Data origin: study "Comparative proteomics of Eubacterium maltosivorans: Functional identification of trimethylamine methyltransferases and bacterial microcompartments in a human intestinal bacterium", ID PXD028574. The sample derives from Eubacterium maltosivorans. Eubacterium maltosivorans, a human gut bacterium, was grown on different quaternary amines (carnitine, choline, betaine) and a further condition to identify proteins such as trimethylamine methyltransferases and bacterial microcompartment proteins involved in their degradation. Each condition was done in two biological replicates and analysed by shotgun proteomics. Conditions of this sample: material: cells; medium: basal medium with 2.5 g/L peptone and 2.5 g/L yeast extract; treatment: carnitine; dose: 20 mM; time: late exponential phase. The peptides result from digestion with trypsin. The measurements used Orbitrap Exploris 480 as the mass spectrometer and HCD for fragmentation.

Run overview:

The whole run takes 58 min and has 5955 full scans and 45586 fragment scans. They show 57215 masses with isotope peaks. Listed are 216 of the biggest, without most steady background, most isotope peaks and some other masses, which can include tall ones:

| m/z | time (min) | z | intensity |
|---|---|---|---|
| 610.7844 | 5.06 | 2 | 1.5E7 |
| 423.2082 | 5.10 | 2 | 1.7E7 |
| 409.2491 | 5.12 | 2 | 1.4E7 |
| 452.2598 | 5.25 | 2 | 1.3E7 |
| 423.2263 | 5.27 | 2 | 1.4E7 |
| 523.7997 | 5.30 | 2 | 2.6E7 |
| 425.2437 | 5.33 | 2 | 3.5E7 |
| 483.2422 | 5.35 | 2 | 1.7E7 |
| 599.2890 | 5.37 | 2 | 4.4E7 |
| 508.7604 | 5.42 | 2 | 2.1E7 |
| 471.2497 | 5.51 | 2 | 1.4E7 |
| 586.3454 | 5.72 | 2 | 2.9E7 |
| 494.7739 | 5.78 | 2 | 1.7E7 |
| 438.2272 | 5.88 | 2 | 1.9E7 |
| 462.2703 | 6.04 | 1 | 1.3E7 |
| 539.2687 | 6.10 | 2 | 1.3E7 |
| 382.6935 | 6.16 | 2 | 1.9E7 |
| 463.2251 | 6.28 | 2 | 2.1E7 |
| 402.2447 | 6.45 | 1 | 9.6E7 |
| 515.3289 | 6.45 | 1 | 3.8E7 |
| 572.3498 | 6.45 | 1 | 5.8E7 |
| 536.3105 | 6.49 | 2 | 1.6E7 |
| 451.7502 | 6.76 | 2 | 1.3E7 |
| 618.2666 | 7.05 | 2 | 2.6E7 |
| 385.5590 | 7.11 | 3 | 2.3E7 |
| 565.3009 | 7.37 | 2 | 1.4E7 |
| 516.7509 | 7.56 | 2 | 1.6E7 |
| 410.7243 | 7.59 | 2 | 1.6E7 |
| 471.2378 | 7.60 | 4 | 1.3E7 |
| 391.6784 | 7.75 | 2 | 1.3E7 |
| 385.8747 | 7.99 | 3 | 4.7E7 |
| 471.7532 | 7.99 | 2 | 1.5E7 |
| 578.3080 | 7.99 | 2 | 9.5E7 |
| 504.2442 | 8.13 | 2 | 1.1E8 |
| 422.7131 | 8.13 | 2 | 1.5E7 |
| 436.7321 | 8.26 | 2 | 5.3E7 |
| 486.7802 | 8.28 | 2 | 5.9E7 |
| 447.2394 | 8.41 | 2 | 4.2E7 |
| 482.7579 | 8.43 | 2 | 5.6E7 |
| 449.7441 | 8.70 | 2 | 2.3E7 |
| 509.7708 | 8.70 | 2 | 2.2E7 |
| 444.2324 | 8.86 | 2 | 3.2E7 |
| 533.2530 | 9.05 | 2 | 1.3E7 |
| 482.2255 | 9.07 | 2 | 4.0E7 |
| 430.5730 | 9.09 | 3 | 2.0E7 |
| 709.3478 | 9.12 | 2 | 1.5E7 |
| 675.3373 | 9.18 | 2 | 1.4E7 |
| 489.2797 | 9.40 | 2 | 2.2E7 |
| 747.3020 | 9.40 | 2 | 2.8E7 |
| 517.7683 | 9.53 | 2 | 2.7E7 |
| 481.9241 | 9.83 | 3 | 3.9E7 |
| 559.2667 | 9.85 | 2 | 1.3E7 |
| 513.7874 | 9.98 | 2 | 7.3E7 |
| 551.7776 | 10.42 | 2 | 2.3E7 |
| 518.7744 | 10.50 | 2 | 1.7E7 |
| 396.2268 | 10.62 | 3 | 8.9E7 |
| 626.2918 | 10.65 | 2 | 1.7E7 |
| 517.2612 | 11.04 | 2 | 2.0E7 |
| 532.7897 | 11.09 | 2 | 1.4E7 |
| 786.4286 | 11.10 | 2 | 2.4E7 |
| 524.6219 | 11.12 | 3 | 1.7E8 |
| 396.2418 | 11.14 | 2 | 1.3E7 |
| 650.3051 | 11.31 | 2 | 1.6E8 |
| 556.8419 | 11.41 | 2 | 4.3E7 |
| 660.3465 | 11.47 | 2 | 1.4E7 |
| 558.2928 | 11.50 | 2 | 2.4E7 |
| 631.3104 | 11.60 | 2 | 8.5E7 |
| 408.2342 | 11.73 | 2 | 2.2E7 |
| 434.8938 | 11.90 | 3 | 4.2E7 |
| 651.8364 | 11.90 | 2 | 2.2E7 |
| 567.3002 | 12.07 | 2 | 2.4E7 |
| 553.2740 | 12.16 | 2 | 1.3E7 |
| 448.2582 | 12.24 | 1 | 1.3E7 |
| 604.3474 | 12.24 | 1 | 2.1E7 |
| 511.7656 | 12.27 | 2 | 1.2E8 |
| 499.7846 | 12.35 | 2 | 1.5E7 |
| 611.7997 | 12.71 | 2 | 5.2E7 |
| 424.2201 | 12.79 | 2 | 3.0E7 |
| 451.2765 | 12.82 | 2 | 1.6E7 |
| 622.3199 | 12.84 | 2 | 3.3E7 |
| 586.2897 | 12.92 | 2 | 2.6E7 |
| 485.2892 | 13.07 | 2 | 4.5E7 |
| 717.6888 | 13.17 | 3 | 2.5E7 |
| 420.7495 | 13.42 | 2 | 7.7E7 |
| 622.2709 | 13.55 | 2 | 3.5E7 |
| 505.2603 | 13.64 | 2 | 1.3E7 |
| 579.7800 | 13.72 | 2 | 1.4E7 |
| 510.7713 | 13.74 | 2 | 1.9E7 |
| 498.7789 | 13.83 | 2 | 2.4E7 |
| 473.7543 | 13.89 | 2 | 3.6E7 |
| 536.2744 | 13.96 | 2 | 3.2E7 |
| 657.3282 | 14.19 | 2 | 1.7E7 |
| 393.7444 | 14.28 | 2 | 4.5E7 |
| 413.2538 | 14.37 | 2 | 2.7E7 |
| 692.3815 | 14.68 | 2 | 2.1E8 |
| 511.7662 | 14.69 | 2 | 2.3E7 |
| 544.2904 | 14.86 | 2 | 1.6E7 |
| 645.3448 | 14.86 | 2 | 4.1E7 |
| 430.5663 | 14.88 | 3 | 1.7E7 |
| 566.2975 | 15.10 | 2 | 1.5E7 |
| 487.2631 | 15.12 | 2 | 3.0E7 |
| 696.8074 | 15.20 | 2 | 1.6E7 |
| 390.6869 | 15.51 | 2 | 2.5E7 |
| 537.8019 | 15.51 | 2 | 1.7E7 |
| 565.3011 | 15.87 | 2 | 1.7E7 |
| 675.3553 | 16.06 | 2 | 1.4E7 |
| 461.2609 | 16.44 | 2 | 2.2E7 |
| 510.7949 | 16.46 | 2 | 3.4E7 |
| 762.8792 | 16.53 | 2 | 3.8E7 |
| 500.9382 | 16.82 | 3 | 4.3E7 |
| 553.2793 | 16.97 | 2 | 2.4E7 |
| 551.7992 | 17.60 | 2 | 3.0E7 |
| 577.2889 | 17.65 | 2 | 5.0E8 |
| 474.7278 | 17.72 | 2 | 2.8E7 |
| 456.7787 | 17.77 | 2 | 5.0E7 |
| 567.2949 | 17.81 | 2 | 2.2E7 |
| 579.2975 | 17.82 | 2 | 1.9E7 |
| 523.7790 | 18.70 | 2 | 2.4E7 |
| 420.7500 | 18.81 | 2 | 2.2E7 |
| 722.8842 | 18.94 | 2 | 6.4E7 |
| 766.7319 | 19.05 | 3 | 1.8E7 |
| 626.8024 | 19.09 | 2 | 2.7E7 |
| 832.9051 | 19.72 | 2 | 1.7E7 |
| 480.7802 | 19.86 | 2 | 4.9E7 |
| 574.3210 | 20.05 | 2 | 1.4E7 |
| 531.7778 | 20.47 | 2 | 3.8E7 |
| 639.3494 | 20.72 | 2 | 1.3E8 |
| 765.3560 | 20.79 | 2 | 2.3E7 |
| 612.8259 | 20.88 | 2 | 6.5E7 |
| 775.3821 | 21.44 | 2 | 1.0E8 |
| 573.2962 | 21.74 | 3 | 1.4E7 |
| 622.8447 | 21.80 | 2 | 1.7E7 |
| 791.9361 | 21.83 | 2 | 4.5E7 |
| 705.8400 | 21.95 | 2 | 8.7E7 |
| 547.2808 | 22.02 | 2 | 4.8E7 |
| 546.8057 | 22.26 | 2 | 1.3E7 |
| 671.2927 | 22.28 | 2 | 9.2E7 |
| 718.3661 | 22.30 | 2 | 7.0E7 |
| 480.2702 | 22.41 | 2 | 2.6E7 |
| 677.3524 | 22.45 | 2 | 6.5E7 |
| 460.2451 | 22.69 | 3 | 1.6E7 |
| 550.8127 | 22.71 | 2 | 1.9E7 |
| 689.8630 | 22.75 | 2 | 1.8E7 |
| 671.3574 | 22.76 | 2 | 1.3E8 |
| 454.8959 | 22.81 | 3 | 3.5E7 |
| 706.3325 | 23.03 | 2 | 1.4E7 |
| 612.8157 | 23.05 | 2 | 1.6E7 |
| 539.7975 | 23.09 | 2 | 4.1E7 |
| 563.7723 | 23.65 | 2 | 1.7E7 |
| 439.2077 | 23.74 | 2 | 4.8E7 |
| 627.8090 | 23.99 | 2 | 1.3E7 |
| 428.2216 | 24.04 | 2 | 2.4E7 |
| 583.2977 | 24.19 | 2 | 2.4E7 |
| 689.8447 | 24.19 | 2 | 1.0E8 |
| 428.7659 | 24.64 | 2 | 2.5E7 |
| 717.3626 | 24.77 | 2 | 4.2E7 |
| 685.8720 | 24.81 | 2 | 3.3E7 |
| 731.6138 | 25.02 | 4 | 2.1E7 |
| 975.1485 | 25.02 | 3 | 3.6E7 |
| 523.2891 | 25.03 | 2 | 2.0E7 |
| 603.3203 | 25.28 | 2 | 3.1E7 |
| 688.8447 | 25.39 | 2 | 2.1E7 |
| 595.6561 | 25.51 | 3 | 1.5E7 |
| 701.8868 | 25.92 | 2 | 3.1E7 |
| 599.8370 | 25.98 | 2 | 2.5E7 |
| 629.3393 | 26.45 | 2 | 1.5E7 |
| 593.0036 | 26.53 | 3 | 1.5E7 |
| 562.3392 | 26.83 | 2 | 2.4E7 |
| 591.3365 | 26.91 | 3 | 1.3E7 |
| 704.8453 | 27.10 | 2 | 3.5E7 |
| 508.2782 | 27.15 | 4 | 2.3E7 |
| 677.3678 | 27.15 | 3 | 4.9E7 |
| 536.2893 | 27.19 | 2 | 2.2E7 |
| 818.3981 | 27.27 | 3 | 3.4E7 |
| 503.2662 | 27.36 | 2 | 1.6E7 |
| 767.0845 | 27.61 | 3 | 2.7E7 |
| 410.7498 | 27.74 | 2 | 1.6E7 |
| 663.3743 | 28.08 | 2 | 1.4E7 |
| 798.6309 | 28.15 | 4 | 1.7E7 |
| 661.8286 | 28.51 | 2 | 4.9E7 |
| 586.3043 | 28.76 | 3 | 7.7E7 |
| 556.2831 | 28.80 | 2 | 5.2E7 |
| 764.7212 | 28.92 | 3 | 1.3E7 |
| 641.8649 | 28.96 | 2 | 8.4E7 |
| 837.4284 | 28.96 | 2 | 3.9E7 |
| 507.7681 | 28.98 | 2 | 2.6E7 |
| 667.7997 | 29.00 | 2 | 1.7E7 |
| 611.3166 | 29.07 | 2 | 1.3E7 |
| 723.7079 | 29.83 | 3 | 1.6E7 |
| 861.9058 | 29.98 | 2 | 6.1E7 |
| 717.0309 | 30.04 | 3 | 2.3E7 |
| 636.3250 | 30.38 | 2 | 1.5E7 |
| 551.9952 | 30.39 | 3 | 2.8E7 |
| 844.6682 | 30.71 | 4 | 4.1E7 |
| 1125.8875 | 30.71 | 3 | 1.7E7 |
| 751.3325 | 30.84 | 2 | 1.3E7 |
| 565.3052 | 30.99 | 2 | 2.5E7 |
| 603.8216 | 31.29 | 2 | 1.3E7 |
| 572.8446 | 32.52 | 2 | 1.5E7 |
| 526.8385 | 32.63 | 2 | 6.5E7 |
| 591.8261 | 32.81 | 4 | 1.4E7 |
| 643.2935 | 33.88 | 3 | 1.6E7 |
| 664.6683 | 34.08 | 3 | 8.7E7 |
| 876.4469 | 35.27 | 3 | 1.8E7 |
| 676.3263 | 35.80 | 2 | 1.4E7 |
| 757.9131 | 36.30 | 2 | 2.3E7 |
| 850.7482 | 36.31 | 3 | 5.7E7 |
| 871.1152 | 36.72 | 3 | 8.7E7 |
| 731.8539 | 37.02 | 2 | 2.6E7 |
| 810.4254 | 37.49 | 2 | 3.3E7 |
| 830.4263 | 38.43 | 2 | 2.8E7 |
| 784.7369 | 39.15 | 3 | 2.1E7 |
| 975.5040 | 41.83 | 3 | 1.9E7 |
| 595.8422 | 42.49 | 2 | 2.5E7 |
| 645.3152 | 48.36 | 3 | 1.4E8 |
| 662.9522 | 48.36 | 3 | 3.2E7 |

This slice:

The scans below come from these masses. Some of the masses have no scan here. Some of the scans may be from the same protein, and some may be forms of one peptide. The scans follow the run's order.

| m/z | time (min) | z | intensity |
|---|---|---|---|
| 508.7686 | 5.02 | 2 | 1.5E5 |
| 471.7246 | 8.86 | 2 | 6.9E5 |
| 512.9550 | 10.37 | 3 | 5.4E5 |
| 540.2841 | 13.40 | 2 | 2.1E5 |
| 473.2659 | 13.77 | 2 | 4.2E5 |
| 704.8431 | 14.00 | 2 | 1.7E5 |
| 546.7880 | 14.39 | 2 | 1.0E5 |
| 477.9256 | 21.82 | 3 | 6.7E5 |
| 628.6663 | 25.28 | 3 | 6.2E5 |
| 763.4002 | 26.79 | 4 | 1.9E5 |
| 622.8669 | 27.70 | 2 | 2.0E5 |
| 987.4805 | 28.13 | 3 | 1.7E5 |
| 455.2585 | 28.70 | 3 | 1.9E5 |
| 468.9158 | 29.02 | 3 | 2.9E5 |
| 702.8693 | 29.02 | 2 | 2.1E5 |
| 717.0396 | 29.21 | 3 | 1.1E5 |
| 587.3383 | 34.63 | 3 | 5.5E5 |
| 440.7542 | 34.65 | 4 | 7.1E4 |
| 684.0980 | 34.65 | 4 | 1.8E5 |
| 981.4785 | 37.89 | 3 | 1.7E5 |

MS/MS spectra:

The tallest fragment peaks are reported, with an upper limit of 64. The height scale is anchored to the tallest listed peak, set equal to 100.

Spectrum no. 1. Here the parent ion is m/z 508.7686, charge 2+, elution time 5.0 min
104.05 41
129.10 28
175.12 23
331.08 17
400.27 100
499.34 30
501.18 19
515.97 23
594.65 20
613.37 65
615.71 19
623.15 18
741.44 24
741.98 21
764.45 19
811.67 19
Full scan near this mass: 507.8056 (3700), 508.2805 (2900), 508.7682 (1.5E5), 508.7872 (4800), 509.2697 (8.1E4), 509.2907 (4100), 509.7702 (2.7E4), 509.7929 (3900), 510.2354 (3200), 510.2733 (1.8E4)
Proposed sequence: SGMQNVPKR
Posterior probability: 99%
From: Dihydroxy-acid dehydratase (ilvD, A0A4P9C8D8)
Assignments: 104.05 = immonium M | 175.12 = y1 | 400.27 = y3 | 499.34 = y4 | 501.18 = b5-NH3 | 613.37 = y5 | 741.44 = y6

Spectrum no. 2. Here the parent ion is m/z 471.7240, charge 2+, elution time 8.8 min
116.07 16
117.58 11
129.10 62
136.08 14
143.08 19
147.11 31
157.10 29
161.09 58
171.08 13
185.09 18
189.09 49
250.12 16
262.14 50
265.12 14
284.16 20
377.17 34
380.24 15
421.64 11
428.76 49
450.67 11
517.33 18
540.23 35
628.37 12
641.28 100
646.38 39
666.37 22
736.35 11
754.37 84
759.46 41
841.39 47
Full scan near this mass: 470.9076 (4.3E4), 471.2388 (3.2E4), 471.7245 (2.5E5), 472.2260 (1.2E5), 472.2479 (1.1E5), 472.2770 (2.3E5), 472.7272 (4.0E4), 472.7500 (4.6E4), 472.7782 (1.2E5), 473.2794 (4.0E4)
Proposed sequence: TSLTYDDK
Posterior probability: 99%
From: Asp23/Gls24 family envelope stress response protein (CPZ25_015340, A0A4P9CAY8)
Assignments: 129.10 = y1-H2O | 136.08 = immonium Y | 147.11 = y1 | 161.09 = a2 | 171.08 = b2-H2O | 189.09 = b2 | 262.14 = y2 | 265.12 = int. TY | 284.16 = b3-H2O | 377.17 = y3 | 540.23 = y4 | 641.28 = y5 | 736.35 = y6-H2O | 754.37 = y6 | 841.39 = y7

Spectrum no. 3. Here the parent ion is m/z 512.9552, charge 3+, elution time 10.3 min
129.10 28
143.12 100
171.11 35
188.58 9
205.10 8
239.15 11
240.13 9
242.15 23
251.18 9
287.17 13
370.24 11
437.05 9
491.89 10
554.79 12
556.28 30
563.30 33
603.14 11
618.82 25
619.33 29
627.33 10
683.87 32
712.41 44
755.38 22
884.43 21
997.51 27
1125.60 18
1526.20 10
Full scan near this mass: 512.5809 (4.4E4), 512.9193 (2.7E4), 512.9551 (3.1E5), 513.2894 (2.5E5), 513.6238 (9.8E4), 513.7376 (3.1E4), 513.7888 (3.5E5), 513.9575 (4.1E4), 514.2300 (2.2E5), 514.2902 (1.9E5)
Proposed sequence: AVIQKIEAQTGNHK
Posterior probability: 99%
From: Hydrolase (CPZ25_008270, A0A4P9C7H4)
Assignments: 129.10 = y1-H2O | 143.12 = a2 | 171.11 = b2 | 242.15 = int. IQ | 370.24 = int. IQK | 554.79 = y10-NH3++ | 556.28 = y5 | 563.30 = y10++ | 627.33 = y11++ | 683.87 = y12++ | 755.38 = y7 | 884.43 = y8 | 997.51 = y9 | 1125.60 = y10

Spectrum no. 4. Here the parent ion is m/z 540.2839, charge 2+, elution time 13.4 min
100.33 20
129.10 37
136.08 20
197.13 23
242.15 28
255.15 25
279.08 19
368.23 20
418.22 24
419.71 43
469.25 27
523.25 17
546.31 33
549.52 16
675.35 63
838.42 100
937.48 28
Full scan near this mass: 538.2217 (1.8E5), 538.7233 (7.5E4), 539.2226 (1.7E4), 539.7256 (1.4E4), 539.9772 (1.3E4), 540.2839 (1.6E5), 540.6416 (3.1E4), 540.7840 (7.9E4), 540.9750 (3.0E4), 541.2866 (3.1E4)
Proposed sequence: AAVYEKWGR
Posterior probability: 99%
From: DUF111 domain-containing protein (CPZ25_000620, A0A4P9C3C8)
Assignments: 136.08 = immonium Y | 242.15 = b3 | 418.22 = y3 | 419.71 = y6++ | 469.25 = y7++ | 546.31 = y4 | 675.35 = y5 | 838.42 = y6 | 937.48 = y7

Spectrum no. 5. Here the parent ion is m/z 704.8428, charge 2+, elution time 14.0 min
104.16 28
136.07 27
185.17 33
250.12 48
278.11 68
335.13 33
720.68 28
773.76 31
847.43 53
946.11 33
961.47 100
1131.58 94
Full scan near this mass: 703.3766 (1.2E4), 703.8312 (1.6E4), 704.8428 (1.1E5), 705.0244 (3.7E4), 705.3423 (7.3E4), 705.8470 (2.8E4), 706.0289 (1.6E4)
Proposed sequence: NYGLNGSATQVER
Posterior probability: 90%
From: Electron transfer flavoprotein small subunit (CPZ25_002235, A0A4P9C478)
Assignments: 136.07 = immonium Y | 250.12 = a2 | 278.11 = b2 | 335.13 = b3 | 847.43 = y8 | 961.47 = y9 | 1131.58 = y11

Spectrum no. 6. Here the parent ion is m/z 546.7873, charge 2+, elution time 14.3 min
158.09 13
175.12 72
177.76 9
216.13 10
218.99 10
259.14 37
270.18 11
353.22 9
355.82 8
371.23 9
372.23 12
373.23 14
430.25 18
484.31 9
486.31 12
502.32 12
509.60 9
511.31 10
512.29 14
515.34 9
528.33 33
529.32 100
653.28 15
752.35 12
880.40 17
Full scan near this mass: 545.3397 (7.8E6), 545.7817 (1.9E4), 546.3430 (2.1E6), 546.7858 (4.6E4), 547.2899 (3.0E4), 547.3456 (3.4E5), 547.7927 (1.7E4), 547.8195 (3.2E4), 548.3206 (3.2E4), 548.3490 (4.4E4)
Proposed sequence: VLQVYGEER
Posterior probability: 99%
From: Ribosomal RNA small subunit methyltransferase H (rsmH, A0A2A5TG05)
Assignments: 158.09 = y1-NH3 | 175.12 = y1 | 653.28 = y5 | 752.35 = y6 | 880.40 = y7

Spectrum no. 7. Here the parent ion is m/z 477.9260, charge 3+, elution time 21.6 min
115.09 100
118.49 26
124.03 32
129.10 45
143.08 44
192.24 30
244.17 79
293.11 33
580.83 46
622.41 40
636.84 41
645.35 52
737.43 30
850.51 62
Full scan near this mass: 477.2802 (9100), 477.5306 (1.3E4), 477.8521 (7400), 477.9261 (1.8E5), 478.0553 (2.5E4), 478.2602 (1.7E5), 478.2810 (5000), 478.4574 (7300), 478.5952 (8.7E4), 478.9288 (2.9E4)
Proposed sequence: AAEYFIDKLHPK
Posterior probability: 99%
From: Hydrolase (CPZ25_008270, A0A4P9C7H4)
Assignments: 115.09 = a2 | 129.10 = y1-H2O | 143.08 = b2 | 244.17 = y2 | 293.11 = int. EY | 580.83 = y9++ | 622.41 = y5 | 645.35 = y10++ | 737.43 = y6 | 850.51 = y7

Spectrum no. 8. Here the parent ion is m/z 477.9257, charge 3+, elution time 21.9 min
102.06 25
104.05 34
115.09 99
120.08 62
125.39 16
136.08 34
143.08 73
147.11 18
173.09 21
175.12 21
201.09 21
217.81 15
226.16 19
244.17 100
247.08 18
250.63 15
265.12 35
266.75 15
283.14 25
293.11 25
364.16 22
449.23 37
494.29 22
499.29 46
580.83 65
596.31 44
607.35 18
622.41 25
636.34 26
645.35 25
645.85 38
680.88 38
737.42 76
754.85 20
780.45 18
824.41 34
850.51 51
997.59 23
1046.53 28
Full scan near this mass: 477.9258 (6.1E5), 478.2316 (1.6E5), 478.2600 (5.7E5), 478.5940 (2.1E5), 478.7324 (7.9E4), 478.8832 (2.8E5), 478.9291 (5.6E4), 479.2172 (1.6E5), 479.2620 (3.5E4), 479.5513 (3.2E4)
The same precursor as scan 7 and at about the same time. Recurring here: that scan's b2, y2, y5, y6, y7, y9++ and y10++.
Proposed sequence: AAEYFIDKLHPK
Posterior probability: 99%
From: Hydrolase (CPZ25_008270, A0A4P9C7H4)
Assignments: 102.06 = immonium E | 115.09 = a2 | 120.08 = immonium F | 136.08 = immonium Y | 143.08 = b2 | 147.11 = y1 | 173.09 = int. AE-CO | 201.09 = int. AE | 226.16 = y2-H2O | 244.17 = y2 | 265.12 = int. EY-CO | 293.11 = int. EY | 499.29 = y8++ | 580.83 = y9++ | 622.41 = y5 | 636.34 = y10-H2O++ | 645.35 = y10++ | 645.85 = y10++ M+1 | 680.88 = y11++ | 737.42 = y6 | 850.51 = y7 | 997.59 = y8

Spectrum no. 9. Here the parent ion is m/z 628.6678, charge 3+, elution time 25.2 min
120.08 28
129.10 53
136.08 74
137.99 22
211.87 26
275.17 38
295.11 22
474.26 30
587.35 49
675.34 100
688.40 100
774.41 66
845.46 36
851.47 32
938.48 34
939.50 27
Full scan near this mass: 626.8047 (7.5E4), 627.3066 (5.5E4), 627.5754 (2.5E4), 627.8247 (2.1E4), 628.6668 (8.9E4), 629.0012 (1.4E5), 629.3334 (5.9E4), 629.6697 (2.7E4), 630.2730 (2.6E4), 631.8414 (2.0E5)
Proposed sequence: KFGGADVVATSYTLAQGAK
Posterior probability: 99%
From: Electron transfer flavoprotein small subunit (CPZ25_002235, A0A4P9C478)
Assignments: 120.08 = immonium F | 129.10 = y1-H2O | 136.08 = immonium Y | 275.17 = y3 | 474.26 = y5 | 587.35 = y6 | 675.34 = b7 | 688.40 = y7 | 774.41 = b8 | 845.46 = b9 | 851.47 = y8 | 938.48 = y9

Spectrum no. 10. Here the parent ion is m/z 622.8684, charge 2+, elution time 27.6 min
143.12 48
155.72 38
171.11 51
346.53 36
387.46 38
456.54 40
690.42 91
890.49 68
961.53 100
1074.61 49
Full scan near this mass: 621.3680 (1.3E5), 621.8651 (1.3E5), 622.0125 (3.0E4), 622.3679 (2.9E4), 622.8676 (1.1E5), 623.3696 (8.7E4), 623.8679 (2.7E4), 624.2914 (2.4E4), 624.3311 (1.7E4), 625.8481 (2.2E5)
Proposed sequence: AVLAAEPLYGLK
Posterior probability: 90%
From: Peptidase S58 family protein (CPZ25_009640, A0A2A5T8F0)
Assignments: 143.12 = a2 | 171.11 = b2 | 690.42 = y6 | 890.49 = y8 | 961.53 = y9 | 1074.61 = y10

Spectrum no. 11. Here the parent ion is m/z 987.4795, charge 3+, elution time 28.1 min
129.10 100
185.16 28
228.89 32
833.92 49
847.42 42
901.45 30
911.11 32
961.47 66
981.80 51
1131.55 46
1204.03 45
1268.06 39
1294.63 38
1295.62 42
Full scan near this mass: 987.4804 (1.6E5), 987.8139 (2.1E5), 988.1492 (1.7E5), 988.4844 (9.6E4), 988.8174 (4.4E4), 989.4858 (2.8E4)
Against scan 5, the neutral mass is about 1551.75 Da heavier. Shared peaks include that scan's y8, y9 and y11.
Proposed sequence: VLTLKDMYDTDEKNYGLNGSATQVER
Posterior probability: 60%
Alternative assignments: another sequence or form 40%
From: Electron transfer flavoprotein small subunit (CPZ25_002235, A0A4P9C478), if the peptide is right
Assignments: 185.16 = a2 | 833.92 = b14++ | 847.42 = y8 | 961.47 = y9 | 981.80 = p-NH3+++ | 1131.55 = y11 | 1294.63 = y12 | 1295.62 = b11

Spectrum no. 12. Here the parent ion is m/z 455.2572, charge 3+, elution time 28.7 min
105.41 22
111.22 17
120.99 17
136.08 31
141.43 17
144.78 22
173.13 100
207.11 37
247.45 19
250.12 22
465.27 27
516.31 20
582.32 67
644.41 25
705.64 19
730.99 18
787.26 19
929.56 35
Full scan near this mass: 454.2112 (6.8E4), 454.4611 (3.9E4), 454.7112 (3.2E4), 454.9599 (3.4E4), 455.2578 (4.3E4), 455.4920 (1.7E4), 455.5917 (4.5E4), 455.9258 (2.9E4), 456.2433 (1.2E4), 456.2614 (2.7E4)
Proposed sequence: TVAYDGIKDLLR
Posterior probability: 90%
From: Phosphoglycolate phosphatase (CPZ25_015365, A0A4P9CAL7)
Assignments: 136.08 = immonium Y | 173.13 = a2 | 465.27 = y8++ | 516.31 = y4 | 582.32 = y10++ | 644.41 = y5 | 929.56 = y8

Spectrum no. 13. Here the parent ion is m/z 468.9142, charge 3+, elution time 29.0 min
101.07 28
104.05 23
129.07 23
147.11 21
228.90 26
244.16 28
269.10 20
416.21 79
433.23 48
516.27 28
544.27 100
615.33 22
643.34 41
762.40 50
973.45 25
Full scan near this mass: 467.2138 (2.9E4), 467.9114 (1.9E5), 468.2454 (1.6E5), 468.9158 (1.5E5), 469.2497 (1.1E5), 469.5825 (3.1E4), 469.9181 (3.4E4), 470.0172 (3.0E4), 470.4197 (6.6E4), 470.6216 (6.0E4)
Proposed sequence: RAGMQVMELLEK
Posterior probability: 90%
From: Dihydroxy-acid dehydratase (ilvD, A0A4P9C8D8)
Assignments: 101.07 = immonium Q | 104.05 = immonium M | 129.07 = int. AG | 147.11 = y1 | 416.21 = b4 | 516.27 = a5 | 544.27 = b5 | 643.34 = b6 | 762.40 = y6

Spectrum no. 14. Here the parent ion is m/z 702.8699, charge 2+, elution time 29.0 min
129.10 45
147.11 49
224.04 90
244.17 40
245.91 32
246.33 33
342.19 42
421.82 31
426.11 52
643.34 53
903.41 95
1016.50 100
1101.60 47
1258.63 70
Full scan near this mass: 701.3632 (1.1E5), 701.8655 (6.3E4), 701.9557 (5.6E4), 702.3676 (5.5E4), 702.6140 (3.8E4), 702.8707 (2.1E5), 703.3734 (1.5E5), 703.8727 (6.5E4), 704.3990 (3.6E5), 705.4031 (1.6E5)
Proposed sequence: RAGMQVMELLEK
Posterior probability: 90%
From: Dihydroxy-acid dehydratase (ilvD, A0A4P9C8D8)
Assignments: 129.10 = y1-H2O | 147.11 = y1 | 643.34 = b6 | 903.41 = b8 | 1016.50 = b9 | 1258.63 = b11

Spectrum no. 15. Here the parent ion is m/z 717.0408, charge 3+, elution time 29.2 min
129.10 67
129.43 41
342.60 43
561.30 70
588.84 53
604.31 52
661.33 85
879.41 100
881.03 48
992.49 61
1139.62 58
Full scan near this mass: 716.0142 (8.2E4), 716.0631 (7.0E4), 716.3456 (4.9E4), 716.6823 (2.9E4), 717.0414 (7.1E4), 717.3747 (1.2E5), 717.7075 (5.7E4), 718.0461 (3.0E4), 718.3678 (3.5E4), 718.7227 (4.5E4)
Proposed sequence: LREDLGGTITTLSMGPMQTK
Posterior probability: 60%
Alternative assignments: another sequence or form 40%
From: Electron transfer flavoprotein small subunit (CPZ25_002235, A0A4P9C478), if the peptide is right
Assignments: 129.10 = y1-H2O | 604.31 = y5 | 661.33 = y6 | 879.41 = y8 | 992.49 = y9 | 1139.62 = b11-H2O

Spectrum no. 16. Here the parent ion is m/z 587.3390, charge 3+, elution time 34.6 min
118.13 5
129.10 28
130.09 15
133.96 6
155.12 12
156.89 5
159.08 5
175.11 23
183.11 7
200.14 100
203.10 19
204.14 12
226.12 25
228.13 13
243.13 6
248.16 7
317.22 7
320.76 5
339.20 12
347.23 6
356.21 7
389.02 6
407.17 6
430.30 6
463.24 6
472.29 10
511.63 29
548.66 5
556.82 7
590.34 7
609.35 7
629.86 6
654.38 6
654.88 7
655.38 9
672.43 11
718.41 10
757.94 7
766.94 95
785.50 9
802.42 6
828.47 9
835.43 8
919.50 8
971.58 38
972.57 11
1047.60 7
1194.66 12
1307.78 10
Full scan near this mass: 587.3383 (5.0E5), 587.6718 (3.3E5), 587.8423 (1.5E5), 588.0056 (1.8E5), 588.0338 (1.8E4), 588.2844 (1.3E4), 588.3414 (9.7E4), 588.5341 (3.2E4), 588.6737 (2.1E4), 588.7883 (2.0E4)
Proposed sequence: NIPQIFKDTIDKVTK
Posterior probability: 99%
From: Asp23/Gls24 family envelope stress response protein (CPZ25_015340, A0A4P9CAY8)
Assignments: 129.10 = y1-H2O | 130.09 = y1-NH3 | 200.14 = a2 | 226.12 = int. PQ | 228.13 = b2 | 248.16 = y2 | 339.20 = int. IPQ | 347.23 = y3 | 511.63 = y13+++ | 590.34 = y5 | 654.38 = y11++ | 654.88 = y11++ M+1 | 718.41 = y12++ | 757.94 = y13-H2O++ | 766.94 = y13++ | 919.50 = y8 | 1047.60 = y9 | 1194.66 = y10 | 1307.78 = y11

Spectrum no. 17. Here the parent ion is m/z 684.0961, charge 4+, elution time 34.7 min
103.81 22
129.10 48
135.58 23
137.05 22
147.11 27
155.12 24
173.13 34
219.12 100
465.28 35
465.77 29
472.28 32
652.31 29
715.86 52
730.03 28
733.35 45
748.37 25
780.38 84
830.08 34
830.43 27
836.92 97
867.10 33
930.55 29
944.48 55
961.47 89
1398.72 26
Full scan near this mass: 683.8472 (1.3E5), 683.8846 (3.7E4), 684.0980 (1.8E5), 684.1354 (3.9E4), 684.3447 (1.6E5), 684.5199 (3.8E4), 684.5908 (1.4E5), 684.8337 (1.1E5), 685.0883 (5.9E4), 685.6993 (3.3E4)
Proposed sequence: TVKDMTGLDVIEINMHVDDVMTKK picked at isotope +1
Posterior probability: 90%
From: Asp23/Gls24 family envelope stress response protein (CPZ25_015340, A0A4P9CAY8)
Assignments: 129.10 = y1-H2O | 147.11 = y1 | 173.13 = a2 | 715.86 = y12++ | 733.35 = b7 | 780.38 = y13++ | 836.92 = y14++ | 961.47 = b9 | 1398.72 = b13-NH3

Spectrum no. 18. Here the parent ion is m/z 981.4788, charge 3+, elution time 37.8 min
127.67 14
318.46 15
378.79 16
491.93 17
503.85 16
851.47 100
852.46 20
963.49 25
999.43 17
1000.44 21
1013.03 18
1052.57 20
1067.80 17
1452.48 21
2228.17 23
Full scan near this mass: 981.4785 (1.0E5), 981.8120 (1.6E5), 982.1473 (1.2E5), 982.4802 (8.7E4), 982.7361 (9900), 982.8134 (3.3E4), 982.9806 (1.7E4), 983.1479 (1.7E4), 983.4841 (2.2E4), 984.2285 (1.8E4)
Proposed sequence: QTTDGDTAQVGPEMAEFLSIPHVTNVGK
Posterior probability: 60%
Alternative assignments: another sequence or form 40%
From: Electron transfer flavoprotein small subunit (CPZ25_002235, A0A4P9C478), if the peptide is right
Assignments: 851.47 = y8 | 963.49 = y18++ | 999.43 = b10-H2O | 1013.03 = y19++

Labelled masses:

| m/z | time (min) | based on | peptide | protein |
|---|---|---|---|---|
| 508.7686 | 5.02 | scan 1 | SGMQNVPKR | ilvD |
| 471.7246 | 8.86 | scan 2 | TSLTYDDK | Asp23/Gls24 family envelope stress response protein (A0A4P9CAY8) |
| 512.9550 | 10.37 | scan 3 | AVIQKIEAQTGNHK | Hydrolase (A0A4P9C7H4) |
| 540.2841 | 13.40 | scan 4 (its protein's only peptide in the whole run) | AAVYEKWGR | DUF111 domain-containing protein (A0A4P9C3C8) (rests on one peptide) |
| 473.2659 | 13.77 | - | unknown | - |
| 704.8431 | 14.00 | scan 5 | NYGLNGSATQVER | Electron transfer flavoprotein small subunit (A0A4P9C478) |
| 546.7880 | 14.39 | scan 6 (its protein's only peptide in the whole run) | VLQVYGEER | rsmH (rests on one peptide) |
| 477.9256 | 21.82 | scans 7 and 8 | AAEYFIDKLHPK | Hydrolase (A0A4P9C7H4) |
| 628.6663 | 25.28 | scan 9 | KFGGADVVATSYTLAQGAK | Electron transfer flavoprotein small subunit (A0A4P9C478) |
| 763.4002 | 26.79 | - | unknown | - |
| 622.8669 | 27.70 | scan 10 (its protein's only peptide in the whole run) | AVLAAEPLYGLK | Peptidase S58 family protein (A0A2A5T8F0) (rests on one peptide) |
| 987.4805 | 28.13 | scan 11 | VLTLKDMYDTDEKNYGLNGSATQVER (uncertain) | Electron transfer flavoprotein small subunit (A0A4P9C478), if the peptide is right |
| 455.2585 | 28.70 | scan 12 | TVAYDGIKDLLR | Phosphoglycolate phosphatase (A0A4P9CAL7) |
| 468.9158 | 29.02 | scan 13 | RAGMQVMELLEK | ilvD |
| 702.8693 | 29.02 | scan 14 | RAGMQVMELLEK | ilvD |
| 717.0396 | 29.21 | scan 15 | LREDLGGTITTLSMGPMQTK (uncertain) | Electron transfer flavoprotein small subunit (A0A4P9C478), if the peptide is right |
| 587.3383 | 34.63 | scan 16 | NIPQIFKDTIDKVTK | Asp23/Gls24 family envelope stress response protein (A0A4P9CAY8) |
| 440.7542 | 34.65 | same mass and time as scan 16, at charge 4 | NIPQIFKDTIDKVTK | Asp23/Gls24 family envelope stress response protein (A0A4P9CAY8) |
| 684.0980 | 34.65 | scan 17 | TVKDMTGLDVIEINMHVDDVMTKK picked at isotope +1 | Asp23/Gls24 family envelope stress response protein (A0A4P9CAY8) |
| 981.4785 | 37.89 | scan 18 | QTTDGDTAQVGPEMAEFLSIPHVTNVGK (uncertain) | Electron transfer flavoprotein small subunit (A0A4P9C478), if the peptide is right |

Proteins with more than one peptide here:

- Scans 1, 13 and 14: 2 peptides of Dihydroxy-acid dehydratase (ilvD, A0A4P9C8D8). These scans cover residues 8-16 and 230-241 of its 552 residues.
- Scans 2, 16 and 17: 3 peptides of Asp23/Gls24 family envelope stress response protein (CPZ25_015340, A0A4P9CAY8). These scans cover residues 29-36 and 99-137 of its 172 residues.
- Scans 3, 7 and 8: 2 peptides of Hydrolase (CPZ25_008270, A0A4P9C7H4). These scans cover residues 147-160 and 179-190 of its 231 residues.
- Scans 5 and 9: 2 peptides of Electron transfer flavoprotein small subunit (CPZ25_002235, A0A4P9C478). These scans cover residues 88-106 and 217-229 of its 263 residues. Scans 11, 15 and 18 may belong here too.